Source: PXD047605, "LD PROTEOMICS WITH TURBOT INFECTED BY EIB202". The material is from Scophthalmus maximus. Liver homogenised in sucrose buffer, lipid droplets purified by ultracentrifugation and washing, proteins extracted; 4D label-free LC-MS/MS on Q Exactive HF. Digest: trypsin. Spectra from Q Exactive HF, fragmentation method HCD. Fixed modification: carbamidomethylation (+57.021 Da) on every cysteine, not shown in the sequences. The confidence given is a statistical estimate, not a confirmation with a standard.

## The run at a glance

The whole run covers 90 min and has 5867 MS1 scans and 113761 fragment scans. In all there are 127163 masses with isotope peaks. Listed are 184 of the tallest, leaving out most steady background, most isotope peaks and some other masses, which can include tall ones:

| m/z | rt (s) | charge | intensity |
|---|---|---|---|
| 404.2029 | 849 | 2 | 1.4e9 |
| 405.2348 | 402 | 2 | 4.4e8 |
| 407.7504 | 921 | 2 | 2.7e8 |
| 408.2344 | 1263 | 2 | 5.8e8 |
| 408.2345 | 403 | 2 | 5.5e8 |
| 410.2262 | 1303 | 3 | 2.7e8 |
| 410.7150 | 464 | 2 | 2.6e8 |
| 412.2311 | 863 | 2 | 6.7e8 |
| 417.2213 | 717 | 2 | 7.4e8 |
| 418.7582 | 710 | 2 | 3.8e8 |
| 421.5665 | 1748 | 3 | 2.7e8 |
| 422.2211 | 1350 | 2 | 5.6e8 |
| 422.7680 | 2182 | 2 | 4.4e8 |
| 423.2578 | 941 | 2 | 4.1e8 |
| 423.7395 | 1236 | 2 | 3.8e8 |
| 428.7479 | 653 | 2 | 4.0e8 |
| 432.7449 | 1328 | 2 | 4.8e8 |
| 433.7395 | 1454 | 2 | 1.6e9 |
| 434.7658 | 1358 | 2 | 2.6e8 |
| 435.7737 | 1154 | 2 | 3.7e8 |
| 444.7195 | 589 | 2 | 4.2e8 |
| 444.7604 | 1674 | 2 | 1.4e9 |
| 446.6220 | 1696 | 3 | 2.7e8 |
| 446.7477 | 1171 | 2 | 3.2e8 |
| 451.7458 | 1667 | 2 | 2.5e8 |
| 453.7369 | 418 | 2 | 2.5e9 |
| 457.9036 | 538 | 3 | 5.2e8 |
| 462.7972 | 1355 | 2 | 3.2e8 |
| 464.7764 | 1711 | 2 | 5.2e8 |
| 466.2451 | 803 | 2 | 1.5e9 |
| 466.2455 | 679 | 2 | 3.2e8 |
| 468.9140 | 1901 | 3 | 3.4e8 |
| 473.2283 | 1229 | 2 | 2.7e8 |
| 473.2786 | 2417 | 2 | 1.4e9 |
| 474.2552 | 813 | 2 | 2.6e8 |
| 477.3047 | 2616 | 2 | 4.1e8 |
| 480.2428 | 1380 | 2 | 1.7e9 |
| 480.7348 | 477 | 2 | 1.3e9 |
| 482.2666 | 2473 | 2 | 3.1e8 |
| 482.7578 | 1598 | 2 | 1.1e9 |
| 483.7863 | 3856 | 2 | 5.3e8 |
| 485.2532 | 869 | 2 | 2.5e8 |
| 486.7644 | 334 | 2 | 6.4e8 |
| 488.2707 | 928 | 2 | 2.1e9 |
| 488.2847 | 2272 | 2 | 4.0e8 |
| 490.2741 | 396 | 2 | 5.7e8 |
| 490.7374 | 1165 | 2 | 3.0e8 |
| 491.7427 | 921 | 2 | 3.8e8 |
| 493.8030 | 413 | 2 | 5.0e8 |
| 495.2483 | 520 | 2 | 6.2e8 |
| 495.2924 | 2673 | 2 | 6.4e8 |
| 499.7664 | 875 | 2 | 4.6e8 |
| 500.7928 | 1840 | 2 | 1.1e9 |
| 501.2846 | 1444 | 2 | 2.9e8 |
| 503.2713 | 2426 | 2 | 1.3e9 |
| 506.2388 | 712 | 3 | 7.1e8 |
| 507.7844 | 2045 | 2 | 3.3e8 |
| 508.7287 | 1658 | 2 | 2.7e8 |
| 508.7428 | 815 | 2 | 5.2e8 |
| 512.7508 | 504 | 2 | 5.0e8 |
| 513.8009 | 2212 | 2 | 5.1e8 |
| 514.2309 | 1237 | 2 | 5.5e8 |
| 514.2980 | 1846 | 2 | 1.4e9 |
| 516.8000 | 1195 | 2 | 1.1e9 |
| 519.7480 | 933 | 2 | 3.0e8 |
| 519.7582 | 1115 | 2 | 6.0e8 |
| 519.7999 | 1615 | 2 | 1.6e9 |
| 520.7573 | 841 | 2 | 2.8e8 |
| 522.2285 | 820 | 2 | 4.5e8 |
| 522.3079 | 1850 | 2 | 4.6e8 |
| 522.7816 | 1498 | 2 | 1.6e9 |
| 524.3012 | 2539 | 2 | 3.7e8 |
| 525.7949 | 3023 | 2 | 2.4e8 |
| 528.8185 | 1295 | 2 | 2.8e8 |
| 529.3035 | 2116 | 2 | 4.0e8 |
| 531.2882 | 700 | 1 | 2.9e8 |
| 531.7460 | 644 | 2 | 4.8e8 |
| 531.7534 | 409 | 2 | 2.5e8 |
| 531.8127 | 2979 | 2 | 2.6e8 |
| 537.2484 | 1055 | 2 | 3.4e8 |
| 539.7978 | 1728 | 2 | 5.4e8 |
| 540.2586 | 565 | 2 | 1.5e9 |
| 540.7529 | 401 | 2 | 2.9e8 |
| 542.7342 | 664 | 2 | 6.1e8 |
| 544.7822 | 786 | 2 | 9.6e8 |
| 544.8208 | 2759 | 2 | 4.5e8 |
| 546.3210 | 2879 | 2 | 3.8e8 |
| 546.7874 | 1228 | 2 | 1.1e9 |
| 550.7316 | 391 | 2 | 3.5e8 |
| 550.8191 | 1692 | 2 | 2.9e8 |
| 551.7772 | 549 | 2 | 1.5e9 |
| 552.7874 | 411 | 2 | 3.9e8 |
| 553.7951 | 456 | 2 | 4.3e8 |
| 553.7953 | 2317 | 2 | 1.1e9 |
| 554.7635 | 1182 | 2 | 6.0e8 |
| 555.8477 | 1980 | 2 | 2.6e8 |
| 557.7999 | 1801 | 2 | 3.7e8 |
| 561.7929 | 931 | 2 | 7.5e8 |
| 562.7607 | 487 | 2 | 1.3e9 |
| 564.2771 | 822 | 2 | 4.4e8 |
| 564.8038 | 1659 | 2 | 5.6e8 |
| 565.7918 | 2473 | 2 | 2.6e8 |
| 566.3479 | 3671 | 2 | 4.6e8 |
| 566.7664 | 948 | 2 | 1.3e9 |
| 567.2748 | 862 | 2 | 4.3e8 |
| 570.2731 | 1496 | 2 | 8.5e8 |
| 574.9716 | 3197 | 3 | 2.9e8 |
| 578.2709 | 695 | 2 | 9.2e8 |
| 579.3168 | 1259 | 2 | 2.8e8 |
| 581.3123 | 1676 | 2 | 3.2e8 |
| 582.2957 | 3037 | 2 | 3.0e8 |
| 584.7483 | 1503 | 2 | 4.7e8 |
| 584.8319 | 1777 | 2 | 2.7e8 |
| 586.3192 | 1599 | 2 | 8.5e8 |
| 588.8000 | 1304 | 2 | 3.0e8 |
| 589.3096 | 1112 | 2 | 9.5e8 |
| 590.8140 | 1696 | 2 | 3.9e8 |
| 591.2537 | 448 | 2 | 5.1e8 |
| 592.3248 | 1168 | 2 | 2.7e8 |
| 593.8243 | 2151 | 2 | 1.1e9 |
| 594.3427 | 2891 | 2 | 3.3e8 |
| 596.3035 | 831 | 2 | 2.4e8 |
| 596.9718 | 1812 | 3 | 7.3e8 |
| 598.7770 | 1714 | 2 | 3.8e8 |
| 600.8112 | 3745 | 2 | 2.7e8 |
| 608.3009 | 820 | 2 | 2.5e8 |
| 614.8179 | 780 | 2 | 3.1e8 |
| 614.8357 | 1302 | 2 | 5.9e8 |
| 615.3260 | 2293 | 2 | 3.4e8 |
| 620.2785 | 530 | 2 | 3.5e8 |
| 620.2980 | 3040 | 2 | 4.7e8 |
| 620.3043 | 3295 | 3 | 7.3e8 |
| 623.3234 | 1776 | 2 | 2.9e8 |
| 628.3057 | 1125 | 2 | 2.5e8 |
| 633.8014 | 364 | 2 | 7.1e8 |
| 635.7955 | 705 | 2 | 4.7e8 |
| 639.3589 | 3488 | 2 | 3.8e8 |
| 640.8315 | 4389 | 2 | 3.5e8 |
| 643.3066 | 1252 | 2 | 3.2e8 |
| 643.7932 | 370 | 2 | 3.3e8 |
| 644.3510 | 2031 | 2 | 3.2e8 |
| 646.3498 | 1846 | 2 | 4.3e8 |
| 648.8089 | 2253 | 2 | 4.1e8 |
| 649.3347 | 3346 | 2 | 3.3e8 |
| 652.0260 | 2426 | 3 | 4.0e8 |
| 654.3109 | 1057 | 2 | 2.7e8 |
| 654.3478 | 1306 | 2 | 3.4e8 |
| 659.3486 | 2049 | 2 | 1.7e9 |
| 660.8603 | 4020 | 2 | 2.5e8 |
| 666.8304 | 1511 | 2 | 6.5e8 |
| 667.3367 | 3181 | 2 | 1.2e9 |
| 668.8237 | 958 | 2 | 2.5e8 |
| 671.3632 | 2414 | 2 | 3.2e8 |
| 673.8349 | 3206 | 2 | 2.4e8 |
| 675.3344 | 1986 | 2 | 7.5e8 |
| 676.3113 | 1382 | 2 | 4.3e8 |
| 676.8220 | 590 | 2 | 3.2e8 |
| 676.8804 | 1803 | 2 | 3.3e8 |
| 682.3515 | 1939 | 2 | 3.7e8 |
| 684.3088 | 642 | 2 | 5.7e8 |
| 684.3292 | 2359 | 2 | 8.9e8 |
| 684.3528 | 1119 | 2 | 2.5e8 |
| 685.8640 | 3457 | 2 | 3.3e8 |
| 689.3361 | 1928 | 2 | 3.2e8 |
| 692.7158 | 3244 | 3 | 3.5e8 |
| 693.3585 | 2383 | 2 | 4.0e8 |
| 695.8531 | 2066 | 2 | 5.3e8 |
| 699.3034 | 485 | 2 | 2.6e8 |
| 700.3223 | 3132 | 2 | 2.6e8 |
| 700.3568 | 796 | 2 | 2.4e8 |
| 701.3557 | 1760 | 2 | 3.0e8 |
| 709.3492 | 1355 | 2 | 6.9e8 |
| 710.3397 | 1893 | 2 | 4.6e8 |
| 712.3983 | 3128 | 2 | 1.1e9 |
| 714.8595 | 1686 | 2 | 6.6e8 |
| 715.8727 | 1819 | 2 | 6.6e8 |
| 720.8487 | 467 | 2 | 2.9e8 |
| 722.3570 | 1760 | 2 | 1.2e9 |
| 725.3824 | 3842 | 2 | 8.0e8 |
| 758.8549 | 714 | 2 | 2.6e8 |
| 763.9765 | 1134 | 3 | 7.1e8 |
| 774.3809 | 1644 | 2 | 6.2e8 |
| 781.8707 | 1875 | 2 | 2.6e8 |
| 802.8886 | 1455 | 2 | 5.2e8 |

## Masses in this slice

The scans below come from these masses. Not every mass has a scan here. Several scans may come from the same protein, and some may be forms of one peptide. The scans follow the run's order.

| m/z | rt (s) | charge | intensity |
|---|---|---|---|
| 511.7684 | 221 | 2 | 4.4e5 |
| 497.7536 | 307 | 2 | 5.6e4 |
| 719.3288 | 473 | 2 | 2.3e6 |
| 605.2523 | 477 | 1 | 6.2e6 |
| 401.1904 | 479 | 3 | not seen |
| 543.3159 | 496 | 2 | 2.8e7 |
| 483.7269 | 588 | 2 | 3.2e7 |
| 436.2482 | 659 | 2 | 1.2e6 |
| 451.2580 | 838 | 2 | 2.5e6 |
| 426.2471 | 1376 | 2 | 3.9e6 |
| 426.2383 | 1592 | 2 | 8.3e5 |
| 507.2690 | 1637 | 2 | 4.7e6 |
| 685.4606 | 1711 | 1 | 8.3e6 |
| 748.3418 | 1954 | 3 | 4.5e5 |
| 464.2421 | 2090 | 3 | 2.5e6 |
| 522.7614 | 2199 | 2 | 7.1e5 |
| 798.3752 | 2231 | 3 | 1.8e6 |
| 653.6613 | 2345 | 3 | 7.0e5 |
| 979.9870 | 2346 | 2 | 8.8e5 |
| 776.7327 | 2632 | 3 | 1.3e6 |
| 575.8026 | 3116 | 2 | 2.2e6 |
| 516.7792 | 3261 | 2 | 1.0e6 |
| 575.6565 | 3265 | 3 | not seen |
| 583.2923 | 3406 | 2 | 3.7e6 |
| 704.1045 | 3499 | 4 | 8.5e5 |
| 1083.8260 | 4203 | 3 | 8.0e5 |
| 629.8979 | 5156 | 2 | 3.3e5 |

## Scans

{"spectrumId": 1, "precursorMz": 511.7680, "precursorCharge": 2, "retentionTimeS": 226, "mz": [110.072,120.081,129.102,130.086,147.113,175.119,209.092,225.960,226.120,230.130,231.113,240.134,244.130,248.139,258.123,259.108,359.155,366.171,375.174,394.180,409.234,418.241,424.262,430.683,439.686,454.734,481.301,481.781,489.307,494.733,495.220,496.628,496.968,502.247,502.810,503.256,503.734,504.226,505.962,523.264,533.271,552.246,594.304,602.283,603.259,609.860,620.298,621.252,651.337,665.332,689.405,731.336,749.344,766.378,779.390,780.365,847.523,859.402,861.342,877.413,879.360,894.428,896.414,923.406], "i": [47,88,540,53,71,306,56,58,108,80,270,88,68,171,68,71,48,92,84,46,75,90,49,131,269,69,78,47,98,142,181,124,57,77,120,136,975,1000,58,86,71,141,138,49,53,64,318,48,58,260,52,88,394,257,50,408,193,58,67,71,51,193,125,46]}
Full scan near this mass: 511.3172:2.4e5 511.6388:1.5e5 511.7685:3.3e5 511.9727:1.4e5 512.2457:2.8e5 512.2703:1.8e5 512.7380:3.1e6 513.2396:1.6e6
What it could be:
1. KQTIGTSCK, probability 99%
From: Eukaryotic translation initiation factor 5 (F2P81_003341, A0A6A4TDZ1)
What each peak is:
mz,ion
147.113,y1
394.180,y3
495.220,y4
552.246,y5
665.332,y6
766.378,y7
894.428,y8
129.102,y1-H2O
130.086,y1-NH3
749.344,y7-NH3
375.174,y7-NH3++
877.413,y8-NH3
240.134,b2-NH3
859.402,b8-NH3
503.256,precursor-NH3++
Another precursor seems to contribute: QFESDRDK, 2+, precursor 512.74. Ions: y3 418.241, y4 533.271, y5 620.298, y7 896.414

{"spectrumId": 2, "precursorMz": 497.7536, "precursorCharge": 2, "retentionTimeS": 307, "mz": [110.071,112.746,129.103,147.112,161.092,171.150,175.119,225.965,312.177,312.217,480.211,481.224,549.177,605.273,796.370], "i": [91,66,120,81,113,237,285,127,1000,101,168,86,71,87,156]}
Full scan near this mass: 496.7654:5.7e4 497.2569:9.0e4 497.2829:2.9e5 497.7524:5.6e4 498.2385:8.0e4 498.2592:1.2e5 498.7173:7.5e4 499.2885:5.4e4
What it could be: unknown

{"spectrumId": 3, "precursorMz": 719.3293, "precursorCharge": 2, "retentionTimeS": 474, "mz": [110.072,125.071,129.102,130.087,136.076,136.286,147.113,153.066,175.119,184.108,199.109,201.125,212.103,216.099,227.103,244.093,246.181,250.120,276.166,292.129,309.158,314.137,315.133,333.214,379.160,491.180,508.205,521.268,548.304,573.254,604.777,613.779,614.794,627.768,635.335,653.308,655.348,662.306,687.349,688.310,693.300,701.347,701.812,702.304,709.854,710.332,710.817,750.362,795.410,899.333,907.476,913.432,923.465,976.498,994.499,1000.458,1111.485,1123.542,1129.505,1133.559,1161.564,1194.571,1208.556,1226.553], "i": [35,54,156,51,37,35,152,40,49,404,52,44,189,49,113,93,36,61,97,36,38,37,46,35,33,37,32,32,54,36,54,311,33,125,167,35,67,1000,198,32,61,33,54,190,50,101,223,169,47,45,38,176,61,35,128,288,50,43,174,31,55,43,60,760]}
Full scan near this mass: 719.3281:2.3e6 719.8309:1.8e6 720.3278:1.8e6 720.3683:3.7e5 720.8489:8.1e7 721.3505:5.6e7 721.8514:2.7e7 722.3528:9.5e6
What it could be:
1. NPPESYDSGSASVK, probability 99%
From: Eukaryotic translation initiation factor 5 (F2P81_003341, A0A6A4TDZ1)
What each peak is:
mz,ion
147.113,y1
246.181,y2
333.214,y3
548.304,y6
635.335,y7
750.362,y8
913.432,y9
1000.458,y10
1129.505,y11
1226.553,y12
613.779,y12++
662.306,y13++
212.103,b2
309.158,b3
129.102,y1-H2O
130.087,y1-NH3
1111.485,y11-H2O
604.777,y12-H2O++
653.308,y13-H2O++
292.129,b3-NH3
508.205,b5-NH3
184.108,a2
710.817,precursor-NH3++
199.109,int PE-CO
216.099,int GSA
227.103,int PE
314.137,int PES
136.076,imm. Y

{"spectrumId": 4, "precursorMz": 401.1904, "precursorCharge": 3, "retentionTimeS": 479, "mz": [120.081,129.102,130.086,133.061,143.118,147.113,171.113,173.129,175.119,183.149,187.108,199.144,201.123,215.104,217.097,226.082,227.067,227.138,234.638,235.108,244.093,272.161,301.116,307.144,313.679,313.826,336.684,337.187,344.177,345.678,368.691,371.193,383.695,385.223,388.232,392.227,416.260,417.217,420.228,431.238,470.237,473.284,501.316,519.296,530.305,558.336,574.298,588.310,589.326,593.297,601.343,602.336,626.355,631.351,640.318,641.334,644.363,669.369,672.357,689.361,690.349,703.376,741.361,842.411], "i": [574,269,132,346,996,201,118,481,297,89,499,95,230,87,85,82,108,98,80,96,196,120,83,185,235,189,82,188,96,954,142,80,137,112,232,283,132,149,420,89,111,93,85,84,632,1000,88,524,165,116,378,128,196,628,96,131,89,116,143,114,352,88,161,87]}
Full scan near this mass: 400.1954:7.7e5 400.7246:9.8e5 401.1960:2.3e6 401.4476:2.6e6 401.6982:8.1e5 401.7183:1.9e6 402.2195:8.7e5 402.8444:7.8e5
What it could be:
1. FDPTTGDVHGR, probability 90%
From: Hemopexin (F2P81_021476, A0A6A4S2H9)
What each peak is:
mz,ion
175.119,y1
234.638,y4++
640.318,y6
741.361,y7
842.411,y8
470.237,y9++
313.826,y9+++
235.108,a2
120.081,imm. F

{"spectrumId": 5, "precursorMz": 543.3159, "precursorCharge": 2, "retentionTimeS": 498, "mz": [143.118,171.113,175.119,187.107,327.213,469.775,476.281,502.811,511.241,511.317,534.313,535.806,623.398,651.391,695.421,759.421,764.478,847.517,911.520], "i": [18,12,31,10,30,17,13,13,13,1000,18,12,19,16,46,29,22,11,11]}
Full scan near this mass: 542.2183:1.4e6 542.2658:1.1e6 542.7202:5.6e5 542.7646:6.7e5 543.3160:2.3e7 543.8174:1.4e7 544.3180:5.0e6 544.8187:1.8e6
What it could be:
1. AVRPQVLM[Oxidation]R, probability 90%
From: Large ribosomal subunit protein eL34 (RPL34, A0A2U9B1R9)
What each peak is:
mz,ion
175.119,y1
534.313,y4
759.421,y6
171.113,b2
327.213,b3
651.391,b6
764.478,b7
911.520,b8
695.421,y6-CH4SO
847.517,b8-CH4SO
143.118,a2
623.398,a6
511.317,precursor-CH4SO++

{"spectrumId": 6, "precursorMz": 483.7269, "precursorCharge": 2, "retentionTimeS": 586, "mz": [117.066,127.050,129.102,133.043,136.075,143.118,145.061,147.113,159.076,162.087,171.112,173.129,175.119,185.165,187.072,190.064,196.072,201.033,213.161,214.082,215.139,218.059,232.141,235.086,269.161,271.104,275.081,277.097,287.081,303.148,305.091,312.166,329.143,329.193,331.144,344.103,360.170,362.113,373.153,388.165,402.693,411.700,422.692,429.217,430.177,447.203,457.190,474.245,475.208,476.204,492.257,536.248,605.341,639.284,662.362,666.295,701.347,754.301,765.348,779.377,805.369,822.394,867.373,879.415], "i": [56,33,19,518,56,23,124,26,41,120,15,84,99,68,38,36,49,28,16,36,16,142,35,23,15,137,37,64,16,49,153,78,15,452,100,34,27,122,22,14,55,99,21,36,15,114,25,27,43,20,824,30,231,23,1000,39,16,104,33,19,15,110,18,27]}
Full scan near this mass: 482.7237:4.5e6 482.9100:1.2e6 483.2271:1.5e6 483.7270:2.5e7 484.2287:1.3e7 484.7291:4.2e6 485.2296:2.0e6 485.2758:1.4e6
What it could be:
1. SGCGIYPGR, probability 99%
From: Large ribosomal subunit protein eL34 (RPL34, A0A2U9B1R9)
What each peak is:
mz,ion
175.119,y1
232.141,y2
329.193,y3
492.257,y4
605.341,y5
662.362,y6
822.394,y7
411.700,y7++
879.415,y8
145.061,b2
305.091,b3
362.113,b4
312.166,y3-NH3
474.245,y4-H2O
805.369,y7-NH3
127.050,b2-H2O
287.081,b3-H2O
344.103,b4-H2O
457.190,b5-H2O
117.066,a2
277.097,a3
143.118,int GI-CO
171.112,int GI
190.064,int GC-CO
218.059,int GC
275.081,int GCG
331.144,int CGI
388.165,int GCGI
133.043,imm. C(cam)
136.075,imm. Y

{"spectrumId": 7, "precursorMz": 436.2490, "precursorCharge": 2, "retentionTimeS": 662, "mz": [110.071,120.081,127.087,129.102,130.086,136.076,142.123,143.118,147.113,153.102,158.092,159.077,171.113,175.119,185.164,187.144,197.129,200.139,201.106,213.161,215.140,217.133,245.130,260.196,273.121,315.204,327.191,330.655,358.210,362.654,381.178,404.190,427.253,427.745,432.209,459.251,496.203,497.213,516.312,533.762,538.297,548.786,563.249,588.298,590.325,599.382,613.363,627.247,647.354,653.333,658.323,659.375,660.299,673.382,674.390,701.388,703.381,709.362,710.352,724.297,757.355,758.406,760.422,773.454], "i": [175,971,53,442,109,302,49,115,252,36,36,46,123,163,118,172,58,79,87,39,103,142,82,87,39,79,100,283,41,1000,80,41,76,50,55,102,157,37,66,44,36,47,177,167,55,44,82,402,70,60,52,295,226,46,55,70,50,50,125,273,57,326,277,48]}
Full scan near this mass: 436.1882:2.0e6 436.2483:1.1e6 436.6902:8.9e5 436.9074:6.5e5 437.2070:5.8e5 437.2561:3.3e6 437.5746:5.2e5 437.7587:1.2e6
What it could be:
1. IGIEGSPAK, probability 95%
From: ATP-citrate synthase (F2P81_015262, A0A2U9CRF8)
What each peak is:
mz,ion
147.113,y1
315.204,y3
459.251,y5
588.298,y6
701.388,y7
758.406,y8
171.113,b2
129.102,y1-H2O
130.086,y1-NH3
200.139,y2-H2O
153.102,b2-H2O
143.118,a2

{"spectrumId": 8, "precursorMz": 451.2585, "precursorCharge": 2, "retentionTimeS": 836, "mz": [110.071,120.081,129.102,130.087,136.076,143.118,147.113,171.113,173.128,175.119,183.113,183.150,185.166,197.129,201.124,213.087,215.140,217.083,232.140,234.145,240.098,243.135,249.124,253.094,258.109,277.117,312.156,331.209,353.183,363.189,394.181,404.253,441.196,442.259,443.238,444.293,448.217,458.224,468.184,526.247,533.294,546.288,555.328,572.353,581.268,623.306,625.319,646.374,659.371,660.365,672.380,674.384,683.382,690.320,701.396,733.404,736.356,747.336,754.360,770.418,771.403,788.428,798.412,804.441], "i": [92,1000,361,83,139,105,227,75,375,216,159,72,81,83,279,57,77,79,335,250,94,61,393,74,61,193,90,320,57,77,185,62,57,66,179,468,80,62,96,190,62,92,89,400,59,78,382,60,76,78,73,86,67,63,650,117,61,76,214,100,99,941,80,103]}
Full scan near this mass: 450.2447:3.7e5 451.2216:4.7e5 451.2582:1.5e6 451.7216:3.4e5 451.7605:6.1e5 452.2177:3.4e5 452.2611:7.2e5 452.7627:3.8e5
What it could be:
1. LSEQLVGR, probability 99%
From: ADP-ribosylation factor guanine nucleotide-exchange factor 2 (brefeldin A-inhibited) (arfgef2, A0A8D3DZE5)
What each peak is:
mz,ion
175.119,y1
232.140,y2
331.209,y3
444.293,y4
572.353,y5
701.396,y6
788.428,y7
201.124,b2
458.224,b4
555.328,y5-NH3
683.382,y6-H2O
770.418,y7-H2O
771.403,y7-NH3
183.113,b2-H2O
312.156,b3-H2O
441.196,b4-NH3
173.128,a2
217.083,int SE
240.098,int EQ-H2O
258.109,int EQ

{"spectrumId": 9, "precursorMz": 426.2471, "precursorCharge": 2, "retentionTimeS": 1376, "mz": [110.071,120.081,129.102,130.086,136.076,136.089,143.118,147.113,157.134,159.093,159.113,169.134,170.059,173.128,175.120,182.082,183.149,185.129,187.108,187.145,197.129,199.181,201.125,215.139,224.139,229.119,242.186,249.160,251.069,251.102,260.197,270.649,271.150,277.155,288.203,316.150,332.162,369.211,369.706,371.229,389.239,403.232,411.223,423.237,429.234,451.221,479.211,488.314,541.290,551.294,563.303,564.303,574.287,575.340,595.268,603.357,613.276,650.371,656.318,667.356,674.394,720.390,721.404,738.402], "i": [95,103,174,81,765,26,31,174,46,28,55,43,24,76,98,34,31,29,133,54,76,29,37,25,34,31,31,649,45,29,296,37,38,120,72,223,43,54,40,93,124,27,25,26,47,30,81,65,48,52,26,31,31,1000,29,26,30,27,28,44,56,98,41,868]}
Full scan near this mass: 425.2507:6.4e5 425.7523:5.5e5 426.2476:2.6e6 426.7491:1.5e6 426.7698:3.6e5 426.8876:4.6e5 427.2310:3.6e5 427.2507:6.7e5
What it could be:
1. IYSVELK, probability 99%
From: Hemopexin (F2P81_021476, A0A6A4S2H9)
What each peak is:
mz,ion
147.113,y1
260.197,y2
389.239,y3
575.340,y5
738.402,y6
369.706,y6++
277.155,b2
129.102,y1-H2O
130.086,y1-NH3
242.186,y2-H2O
371.229,y3-H2O
720.390,y6-H2O
574.287,b5-H2O
249.160,a2
159.113,int SV-CO
187.108,int SV
201.125,int VE-CO
229.119,int VE
251.102,int YS
316.150,int SVE
429.234,int SVEL
479.211,int YSVE
136.076,imm. Y

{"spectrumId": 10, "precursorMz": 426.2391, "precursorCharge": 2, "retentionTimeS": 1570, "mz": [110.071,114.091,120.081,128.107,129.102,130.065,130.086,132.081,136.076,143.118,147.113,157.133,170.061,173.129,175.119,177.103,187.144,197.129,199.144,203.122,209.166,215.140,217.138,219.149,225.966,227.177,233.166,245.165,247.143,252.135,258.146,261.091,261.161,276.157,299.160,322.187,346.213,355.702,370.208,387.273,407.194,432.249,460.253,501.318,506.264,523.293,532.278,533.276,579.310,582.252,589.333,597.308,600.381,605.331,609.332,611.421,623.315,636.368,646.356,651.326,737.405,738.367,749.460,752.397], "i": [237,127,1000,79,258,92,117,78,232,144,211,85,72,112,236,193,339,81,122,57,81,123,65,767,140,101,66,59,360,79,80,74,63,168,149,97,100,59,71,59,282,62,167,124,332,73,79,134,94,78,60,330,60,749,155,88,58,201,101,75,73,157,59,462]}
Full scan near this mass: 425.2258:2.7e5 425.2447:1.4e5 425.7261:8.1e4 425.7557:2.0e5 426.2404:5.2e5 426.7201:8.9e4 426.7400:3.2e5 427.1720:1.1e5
What it could be:
1. VFVVMEK, probability 99%
From: Serine/threonine-protein kinase (prkd2, A0A8D3AUC7)
What each peak is:
mz,ion
147.113,y1
276.157,y2
407.194,y3
506.264,y4
605.331,y5
752.397,y6
247.143,b2
346.213,b3
129.102,y1-H2O
130.086,y1-NH3
258.146,y2-H2O
219.149,a2
199.144,int VV
261.091,int ME
120.081,imm. F

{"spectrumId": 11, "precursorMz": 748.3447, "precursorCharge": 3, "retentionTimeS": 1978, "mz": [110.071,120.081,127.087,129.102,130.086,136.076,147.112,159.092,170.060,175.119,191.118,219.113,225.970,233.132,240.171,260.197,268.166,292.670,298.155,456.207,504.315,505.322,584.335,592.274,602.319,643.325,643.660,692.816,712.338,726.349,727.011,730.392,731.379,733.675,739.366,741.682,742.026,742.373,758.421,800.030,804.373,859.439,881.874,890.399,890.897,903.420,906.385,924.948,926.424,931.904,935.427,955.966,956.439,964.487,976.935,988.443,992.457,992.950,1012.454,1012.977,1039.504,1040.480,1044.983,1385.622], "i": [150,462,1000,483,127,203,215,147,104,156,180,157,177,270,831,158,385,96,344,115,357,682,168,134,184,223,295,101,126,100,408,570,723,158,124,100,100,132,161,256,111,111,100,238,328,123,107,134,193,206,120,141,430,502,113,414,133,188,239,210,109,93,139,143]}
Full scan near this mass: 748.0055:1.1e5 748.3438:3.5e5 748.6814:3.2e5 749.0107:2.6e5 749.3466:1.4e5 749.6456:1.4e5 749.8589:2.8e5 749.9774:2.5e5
What it could be: unassigned

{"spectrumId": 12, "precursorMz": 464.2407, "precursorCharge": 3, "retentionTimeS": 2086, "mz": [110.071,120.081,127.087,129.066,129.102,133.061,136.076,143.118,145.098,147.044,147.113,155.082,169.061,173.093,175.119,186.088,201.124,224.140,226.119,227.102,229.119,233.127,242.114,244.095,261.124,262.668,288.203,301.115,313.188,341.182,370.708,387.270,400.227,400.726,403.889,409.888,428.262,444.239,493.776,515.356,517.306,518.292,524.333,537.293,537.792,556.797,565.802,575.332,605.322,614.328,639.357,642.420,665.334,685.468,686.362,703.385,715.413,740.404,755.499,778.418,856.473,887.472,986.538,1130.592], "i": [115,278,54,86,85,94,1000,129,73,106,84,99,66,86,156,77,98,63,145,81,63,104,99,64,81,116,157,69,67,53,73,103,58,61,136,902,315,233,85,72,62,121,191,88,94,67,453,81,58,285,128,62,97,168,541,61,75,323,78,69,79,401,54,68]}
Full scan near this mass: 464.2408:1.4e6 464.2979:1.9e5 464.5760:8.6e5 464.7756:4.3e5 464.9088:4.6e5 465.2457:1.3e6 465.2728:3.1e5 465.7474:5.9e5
What it could be:
1. YPGSVFTDHVLR, probability 99%
From: ATP-citrate synthase (F2P81_015262, A0A2U9CRF8)
What each peak is:
mz,ion
175.119,y1
288.203,y2
387.270,y3
524.333,y4
262.668,y4++
639.357,y5
740.404,y6
370.708,y6++
887.472,y7
444.239,y7++
986.538,y8
493.776,y8++
537.293,y9++
1130.592,y10
565.802,y10++
614.328,y11++
409.888,y11+++
261.124,b2
556.797,y10-H2O++
605.322,y11-H2O++
233.127,a2
127.087,int PG-CO
155.082,int PG
242.114,int PGS
341.182,int PGSV
110.071,imm. H
120.081,imm. F
136.076,imm. Y
537.792,y9++ M+1

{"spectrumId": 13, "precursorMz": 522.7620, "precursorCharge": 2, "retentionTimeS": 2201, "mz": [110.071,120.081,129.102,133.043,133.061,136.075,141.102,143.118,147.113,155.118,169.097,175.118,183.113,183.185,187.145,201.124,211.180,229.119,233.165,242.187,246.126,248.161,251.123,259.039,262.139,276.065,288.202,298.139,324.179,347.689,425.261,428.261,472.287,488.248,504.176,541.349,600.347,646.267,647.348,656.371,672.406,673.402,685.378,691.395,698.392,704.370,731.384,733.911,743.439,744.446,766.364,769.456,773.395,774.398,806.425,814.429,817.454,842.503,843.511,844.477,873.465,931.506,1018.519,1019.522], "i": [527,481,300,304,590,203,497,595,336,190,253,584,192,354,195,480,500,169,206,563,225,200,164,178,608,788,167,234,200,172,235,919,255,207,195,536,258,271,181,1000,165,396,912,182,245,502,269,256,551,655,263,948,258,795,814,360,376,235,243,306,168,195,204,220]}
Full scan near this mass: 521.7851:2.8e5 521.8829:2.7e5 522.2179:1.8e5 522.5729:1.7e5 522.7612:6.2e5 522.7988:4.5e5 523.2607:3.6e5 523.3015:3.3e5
What it could be:
1. DCLDIPGVR, probability 99%
From: Lectin, mannose-binding 2-like a (lman2la, A0A8D2ZPP5)
What each peak is:
mz,ion
175.118,y1
428.261,y4
541.349,y5
656.371,y6
769.456,y7
276.065,b2
504.176,b4
133.043,imm. C(cam)

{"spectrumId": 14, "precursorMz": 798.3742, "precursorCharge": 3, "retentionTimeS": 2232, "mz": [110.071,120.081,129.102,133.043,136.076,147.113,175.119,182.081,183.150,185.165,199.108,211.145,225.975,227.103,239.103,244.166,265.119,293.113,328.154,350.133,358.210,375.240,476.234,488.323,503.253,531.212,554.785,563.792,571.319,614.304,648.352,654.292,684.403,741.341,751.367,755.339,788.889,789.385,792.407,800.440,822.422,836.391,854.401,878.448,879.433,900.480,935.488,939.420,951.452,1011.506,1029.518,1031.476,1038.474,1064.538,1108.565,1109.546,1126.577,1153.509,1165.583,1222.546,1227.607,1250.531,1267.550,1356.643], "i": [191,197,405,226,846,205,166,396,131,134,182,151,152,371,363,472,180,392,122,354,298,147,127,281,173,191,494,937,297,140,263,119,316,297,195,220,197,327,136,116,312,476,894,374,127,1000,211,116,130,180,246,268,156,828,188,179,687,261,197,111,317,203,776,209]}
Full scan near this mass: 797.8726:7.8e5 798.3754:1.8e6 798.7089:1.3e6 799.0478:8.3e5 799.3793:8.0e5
What it could be:
1. KFVLCTECDNPETDLNVNPK, probability 99%
From: Eukaryotic translation initiation factor 5 (F2P81_003341, A0A6A4TDZ1)
What each peak is:
mz,ion
147.113,y1
244.166,y2
358.210,y3
571.319,y5
684.403,y6
900.480,y8
1029.518,y9
1126.577,y10
563.792,y10++
375.240,b3
488.323,b4
648.352,b5
878.448,b7
1038.474,b8
1153.509,b9
1267.550,b10
129.102,y1-H2O
1011.506,y9-H2O
1108.565,y10-H2O
1109.546,y10-NH3
554.785,y10-H2O++
1250.531,b10-NH3
199.108,int PE-CO
227.103,int PE
120.081,imm. F
133.043,imm. C(cam)

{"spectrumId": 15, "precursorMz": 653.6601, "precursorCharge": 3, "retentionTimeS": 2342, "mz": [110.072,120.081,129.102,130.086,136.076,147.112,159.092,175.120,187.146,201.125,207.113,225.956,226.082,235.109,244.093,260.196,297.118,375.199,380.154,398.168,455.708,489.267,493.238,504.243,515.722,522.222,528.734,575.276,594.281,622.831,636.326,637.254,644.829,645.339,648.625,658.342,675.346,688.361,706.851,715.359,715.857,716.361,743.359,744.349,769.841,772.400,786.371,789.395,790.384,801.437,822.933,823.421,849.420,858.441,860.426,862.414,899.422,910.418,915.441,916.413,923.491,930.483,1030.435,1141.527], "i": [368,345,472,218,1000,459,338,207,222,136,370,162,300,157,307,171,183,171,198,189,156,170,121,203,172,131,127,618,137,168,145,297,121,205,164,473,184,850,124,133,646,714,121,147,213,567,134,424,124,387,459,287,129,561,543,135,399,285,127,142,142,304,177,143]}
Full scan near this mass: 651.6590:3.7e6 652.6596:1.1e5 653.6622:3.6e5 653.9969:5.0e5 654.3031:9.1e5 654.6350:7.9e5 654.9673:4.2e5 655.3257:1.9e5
What it could be:
1. ENATIDAADKEILAEAER, probability 99%
From: Eukaryotic translation initiation factor 5 (F2P81_003341, A0A6A4TDZ1)
What each peak is:
mz,ion
175.120,y1
375.199,y3
504.243,y4
575.276,y5
688.361,y6
801.437,y7
930.483,y8
622.831,y11++
658.342,y12++
715.857,y13++
772.400,y14++
822.933,y15++
858.441,y16++
244.093,b2
786.371,b8
706.851,y13-H2O++
226.082,b2-H2O
297.118,b3-H2O
398.168,b4-H2O
716.361,y13++ M+1
Another precursor seems to contribute: YSGHWLGDNAANWNDIK, 3+, precursor 654.30. Ions: y1 147.112, y2 260.196, y4 489.267, y5 675.346, b6 744.349, y7 860.426, b9 1030.435

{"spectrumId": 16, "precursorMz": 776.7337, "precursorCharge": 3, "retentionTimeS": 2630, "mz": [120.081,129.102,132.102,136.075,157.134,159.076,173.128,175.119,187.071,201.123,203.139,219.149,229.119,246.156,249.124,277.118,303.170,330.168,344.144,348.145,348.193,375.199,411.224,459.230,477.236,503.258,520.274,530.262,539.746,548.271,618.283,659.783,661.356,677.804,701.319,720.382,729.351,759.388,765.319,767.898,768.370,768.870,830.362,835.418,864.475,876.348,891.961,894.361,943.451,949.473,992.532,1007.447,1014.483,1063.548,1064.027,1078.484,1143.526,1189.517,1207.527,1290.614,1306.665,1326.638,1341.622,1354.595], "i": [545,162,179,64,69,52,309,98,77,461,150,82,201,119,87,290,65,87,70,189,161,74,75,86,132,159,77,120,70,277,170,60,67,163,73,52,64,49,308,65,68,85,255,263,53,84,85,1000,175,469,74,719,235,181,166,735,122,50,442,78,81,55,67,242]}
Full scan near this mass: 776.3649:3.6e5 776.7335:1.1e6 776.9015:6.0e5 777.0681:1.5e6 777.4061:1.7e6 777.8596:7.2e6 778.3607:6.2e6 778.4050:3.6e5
What it could be:
1. VETVKPAATGKEEVDDIDIDAI, probability 90%
From: Eukaryotic translation initiation factor 5 (F2P81_003341, A0A6A4TDZ1)
What each peak is:
mz,ion
132.102,y1
203.139,y2
229.119,b2
330.168,b3
835.418,b16++
891.961,b17++
949.473,b18++
411.224,b4-H2O
201.123,a2

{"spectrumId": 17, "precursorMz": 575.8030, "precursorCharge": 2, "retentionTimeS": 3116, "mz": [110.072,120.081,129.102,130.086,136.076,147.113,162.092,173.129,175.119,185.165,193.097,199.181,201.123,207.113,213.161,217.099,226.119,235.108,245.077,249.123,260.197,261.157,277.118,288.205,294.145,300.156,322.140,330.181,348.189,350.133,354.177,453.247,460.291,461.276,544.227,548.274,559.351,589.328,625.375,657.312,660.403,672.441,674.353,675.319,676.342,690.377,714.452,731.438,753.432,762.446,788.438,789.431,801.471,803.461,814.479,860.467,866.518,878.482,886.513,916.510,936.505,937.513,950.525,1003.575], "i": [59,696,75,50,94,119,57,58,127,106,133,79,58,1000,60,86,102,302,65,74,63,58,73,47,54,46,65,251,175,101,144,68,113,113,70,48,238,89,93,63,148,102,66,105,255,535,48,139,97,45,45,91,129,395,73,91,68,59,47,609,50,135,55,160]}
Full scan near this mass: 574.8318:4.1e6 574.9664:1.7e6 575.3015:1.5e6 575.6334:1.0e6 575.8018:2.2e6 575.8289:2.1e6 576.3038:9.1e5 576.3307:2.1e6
What it could be:
1. SFDELGEIIK, probability 99%
From: ATP-citrate synthase (F2P81_015262, A0A2U9CRF8)
What each peak is:
mz,ion
147.113,y1
260.197,y2
559.351,y5
672.441,y6
801.471,y7
916.510,y8
235.108,b2
350.133,b3
129.102,y1-H2O
130.086,y1-NH3
217.099,b2-H2O
207.113,a2
322.140,a3
300.156,int ELG
120.081,imm. F
Another precursor seems to contribute: RLDYQIALQSLHLR, 3+, precursor 576.00. Ions: y1 175.119, y2 288.205, y5 625.375, b5 676.342, y6 753.432, b6 789.431, b7 860.467, y7 866.518

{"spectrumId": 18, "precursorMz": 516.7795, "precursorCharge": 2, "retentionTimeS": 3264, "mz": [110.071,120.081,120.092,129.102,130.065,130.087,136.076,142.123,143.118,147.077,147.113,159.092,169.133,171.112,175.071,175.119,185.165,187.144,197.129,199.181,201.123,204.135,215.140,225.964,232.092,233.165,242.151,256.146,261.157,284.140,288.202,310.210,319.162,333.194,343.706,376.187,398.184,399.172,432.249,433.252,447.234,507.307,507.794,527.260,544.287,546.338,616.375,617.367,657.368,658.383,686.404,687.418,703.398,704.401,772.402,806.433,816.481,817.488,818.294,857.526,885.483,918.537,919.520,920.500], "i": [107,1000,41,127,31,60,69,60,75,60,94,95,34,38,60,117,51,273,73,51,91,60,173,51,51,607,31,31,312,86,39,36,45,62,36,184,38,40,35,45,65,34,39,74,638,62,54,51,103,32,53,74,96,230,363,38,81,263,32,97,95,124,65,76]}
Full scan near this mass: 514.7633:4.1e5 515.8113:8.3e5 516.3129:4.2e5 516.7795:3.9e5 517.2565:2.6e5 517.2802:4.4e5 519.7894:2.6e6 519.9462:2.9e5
What it could be:
1. FLDIPWNK, probability 99%
From: Protein-tyrosine sulfotransferase (tpst1, A0A2U9B3B0)
What each peak is:
mz,ion
147.113,y1
447.234,y3
544.287,y4
657.368,y5
885.483,y7
261.157,b2
376.187,b3
772.402,b6
129.102,y1-H2O
130.087,y1-NH3
527.260,y4-NH3
233.165,a2
256.146,int PW-CO
284.140,int PW
398.184,int PWN
120.081,imm. F
159.092,imm. W

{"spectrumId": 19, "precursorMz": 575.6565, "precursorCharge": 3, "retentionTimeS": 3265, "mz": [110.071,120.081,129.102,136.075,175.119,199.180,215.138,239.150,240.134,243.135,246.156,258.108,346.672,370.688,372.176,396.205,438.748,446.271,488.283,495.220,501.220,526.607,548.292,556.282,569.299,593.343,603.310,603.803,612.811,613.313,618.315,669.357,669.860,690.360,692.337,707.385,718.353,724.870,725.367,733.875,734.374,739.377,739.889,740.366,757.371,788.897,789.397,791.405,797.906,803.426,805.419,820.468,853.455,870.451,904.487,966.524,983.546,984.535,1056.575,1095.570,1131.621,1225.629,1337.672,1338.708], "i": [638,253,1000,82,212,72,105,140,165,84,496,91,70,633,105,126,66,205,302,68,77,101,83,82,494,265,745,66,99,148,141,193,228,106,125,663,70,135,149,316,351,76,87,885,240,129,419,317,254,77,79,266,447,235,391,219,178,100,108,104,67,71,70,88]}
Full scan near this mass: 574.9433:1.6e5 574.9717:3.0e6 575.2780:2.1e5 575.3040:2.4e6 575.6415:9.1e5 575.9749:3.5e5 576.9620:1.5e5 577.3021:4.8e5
What it could be:
1. KHPDVDVLINFASLR picked at isotope +1, probability 99%
From: ATP-citrate synthase (F2P81_015262, A0A2U9CRF8)
What each peak is:
mz,ion
175.119,y1
446.271,y4
593.343,y5
707.385,y6
820.468,y7
692.337,b6
346.672,b6++
791.405,b7
396.205,b7++
904.487,b8
1131.621,b10
690.360,y6-NH3
110.071,imm. H
120.081,imm. F

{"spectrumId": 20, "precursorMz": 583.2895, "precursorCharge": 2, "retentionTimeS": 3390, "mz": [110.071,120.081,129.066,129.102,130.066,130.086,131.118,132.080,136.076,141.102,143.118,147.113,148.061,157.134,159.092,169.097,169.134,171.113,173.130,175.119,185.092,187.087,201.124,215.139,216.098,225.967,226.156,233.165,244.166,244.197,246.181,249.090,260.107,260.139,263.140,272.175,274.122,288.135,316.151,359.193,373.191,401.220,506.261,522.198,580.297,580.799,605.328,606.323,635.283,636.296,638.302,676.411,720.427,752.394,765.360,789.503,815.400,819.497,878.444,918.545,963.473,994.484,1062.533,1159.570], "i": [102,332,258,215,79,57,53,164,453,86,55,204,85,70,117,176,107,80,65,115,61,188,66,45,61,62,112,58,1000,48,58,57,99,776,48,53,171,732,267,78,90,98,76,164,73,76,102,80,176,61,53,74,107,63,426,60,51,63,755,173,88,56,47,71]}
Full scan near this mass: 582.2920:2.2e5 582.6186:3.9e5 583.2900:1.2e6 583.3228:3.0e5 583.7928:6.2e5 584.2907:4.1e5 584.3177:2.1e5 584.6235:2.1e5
What it could be:
1. TWLCVFDPK, probability 99%
From: Putative insulin receptor substrate 1-B-like (SMAX5B_001480, A0A2U9B0Y9)
What each peak is:
mz,ion
147.113,y1
244.166,y2
359.193,y3
506.261,y4
605.328,y5
765.360,y6
878.444,y7
288.135,b2
401.220,b3
129.102,y1-H2O
130.086,y1-NH3
226.156,y2-H2O
260.139,a2
260.107,int CV
274.122,int LC
373.191,int LCV
522.198,int CVFD
120.081,imm. F
159.092,imm. W

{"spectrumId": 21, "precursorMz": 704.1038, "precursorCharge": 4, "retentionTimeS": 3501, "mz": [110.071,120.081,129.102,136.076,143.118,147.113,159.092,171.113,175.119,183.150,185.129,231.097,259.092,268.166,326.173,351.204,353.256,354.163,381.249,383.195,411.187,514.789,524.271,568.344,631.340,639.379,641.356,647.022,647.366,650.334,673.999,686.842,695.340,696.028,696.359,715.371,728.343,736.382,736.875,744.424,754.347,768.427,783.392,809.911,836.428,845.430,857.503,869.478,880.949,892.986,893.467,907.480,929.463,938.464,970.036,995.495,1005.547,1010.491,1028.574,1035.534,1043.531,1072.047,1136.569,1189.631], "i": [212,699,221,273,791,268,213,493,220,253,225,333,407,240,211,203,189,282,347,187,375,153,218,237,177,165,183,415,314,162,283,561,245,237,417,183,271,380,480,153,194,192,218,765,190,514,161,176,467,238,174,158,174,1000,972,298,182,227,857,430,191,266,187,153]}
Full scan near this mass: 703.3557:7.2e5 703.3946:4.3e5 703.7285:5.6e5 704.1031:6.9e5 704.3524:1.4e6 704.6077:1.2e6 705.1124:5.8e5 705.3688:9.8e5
What it could be:
1. EELGIEGPIDAAFVCEDHHIAHLIK, probability 90%
From: Hemopexin (F2P81_021476, A0A6A4S2H9)
What each peak is:
mz,ion
147.113,y1
686.842,y11++
736.382,y12++
809.911,y13++
845.430,y14++
880.949,y15++
938.464,y16++
1043.531,y18++
696.028,y18+++
1072.047,y19++
1136.569,y20++
259.092,b2
728.343,b7
129.102,y1-H2O
836.428,y14-H2O++
929.463,y16-H2O++
354.163,b3-H2O
411.187,b4-H2O
524.271,b5-H2O
231.097,a2
268.166,int GPI
326.173,int PID
383.195,int GPID
110.071,imm. H
120.081,imm. F
696.359,y18+++ M+1

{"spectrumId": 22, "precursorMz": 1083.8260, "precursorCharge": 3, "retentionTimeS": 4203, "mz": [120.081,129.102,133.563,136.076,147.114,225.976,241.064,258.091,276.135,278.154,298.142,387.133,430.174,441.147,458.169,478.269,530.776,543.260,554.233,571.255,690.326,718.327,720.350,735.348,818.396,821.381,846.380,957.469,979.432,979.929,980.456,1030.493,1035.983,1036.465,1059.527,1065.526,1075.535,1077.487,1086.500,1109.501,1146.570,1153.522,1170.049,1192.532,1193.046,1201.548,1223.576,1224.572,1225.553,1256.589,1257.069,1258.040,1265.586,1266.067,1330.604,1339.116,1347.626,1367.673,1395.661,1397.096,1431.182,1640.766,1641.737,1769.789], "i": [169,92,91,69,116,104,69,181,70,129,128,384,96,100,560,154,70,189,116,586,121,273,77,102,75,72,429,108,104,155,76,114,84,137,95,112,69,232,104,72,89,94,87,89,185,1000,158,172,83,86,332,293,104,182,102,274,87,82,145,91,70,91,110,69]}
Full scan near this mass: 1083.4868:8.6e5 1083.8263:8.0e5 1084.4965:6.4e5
What it could be: none found

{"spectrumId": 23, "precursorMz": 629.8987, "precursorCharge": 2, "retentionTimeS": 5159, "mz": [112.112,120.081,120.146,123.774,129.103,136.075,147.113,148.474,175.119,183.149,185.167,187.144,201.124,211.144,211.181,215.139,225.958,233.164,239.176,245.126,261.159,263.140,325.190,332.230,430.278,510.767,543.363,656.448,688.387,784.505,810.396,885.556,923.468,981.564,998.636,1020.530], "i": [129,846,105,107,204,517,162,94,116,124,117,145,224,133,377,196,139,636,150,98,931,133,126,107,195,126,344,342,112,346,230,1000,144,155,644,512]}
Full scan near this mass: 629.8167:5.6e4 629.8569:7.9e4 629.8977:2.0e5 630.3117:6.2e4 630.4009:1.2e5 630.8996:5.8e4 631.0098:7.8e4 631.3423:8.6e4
What it could be:
1. FLITQILAALR, probability 99%
From: Serine/threonine-protein kinase (prkd2, A0A8D3AUC7)
What each peak is:
mz,ion
175.119,y1
430.278,y4
543.363,y5
656.448,y6
784.505,y7
885.556,y8
998.636,y9
261.159,b2
233.164,a2
187.144,int IT-CO
215.139,int IT
120.081,imm. F

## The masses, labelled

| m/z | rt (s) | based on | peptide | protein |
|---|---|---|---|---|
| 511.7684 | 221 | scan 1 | KQTIGTSCK | Eukaryotic translation initiation factor 5 (A0A6A4TDZ1) |
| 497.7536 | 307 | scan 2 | unknown | - |
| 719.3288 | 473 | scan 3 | NPPESYDSGSASVK | Eukaryotic translation initiation factor 5 (A0A6A4TDZ1) |
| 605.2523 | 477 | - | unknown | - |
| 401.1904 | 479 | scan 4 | FDPTTGDVHGR | Hemopexin (A0A6A4S2H9) |
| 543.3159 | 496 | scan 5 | AVRPQVLM[Oxidation]R | RPL34 |
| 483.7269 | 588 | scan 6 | SGCGIYPGR | RPL34 |
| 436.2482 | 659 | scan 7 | IGIEGSPAK | ATP-citrate synthase (A0A2U9CRF8) |
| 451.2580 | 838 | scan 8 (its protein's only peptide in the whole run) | LSEQLVGR | arfgef2 (rests on one peptide) |
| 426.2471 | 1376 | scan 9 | IYSVELK | Hemopexin (A0A6A4S2H9) |
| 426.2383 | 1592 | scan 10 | VFVVMEK | prkd2 |
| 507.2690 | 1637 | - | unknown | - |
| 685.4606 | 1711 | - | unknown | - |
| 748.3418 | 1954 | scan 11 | unknown | - |
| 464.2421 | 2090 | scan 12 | YPGSVFTDHVLR | ATP-citrate synthase (A0A2U9CRF8) |
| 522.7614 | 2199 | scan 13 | DCLDIPGVR | lman2la |
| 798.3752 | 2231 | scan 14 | KFVLCTECDNPETDLNVNPK | Eukaryotic translation initiation factor 5 (A0A6A4TDZ1) |
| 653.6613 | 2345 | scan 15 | ENATIDAADKEILAEAER | Eukaryotic translation initiation factor 5 (A0A6A4TDZ1) |
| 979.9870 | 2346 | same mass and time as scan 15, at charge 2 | ENATIDAADKEILAEAER | Eukaryotic translation initiation factor 5 (A0A6A4TDZ1) |
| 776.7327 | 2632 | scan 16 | VETVKPAATGKEEVDDIDIDAI | Eukaryotic translation initiation factor 5 (A0A6A4TDZ1) |
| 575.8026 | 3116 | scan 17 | SFDELGEIIK | ATP-citrate synthase (A0A2U9CRF8) |
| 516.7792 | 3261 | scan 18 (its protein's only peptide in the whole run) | FLDIPWNK | tpst1 (rests on one peptide) |
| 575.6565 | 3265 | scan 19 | KHPDVDVLINFASLR picked at isotope +1 | ATP-citrate synthase (A0A2U9CRF8) |
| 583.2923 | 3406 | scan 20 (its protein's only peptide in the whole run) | TWLCVFDPK | Putative insulin receptor substrate 1-B-like (A0A2U9B0Y9) (rests on one peptide) |
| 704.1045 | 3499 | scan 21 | EELGIEGPIDAAFVCEDHHIAHLIK | Hemopexin (A0A6A4S2H9) |
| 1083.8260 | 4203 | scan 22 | unknown | - |
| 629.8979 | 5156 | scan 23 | FLITQILAALR | prkd2 |

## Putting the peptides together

- Scans 1, 3, 14, 15 and 16: 5 peptides of Eukaryotic translation initiation factor 5 (F2P81_003341, A0A6A4TDZ1). These scans cover residues 142-170, 191-204, 295-312 and 459-480 of its 480 residues.
- Scans 4, 9 and 21: 3 peptides of Hemopexin (F2P81_021476, A0A6A4S2H9). These scans cover residues 203-213, 329-353 and 357-363 of its 429 residues.
- Scans 5 and 6: 2 peptides of Large ribosomal subunit protein eL34 (RPL34, A0A2U9B1R9). These scans cover residues 44-52 and 58-66 of its 117 residues.
- Scans 7, 12, 17 and 19: 4 peptides of ATP-citrate synthase (F2P81_015262, A0A2U9CRF8). These scans cover residues 461-469, 553-567, 683-694 and 780-789 of its 1092 residues.
- Scans 10 and 23: 2 peptides of Serine/threonine-protein kinase (prkd2, A0A8D3AUC7). These scans cover residues 677-683 and 707-717 of its 936 residues.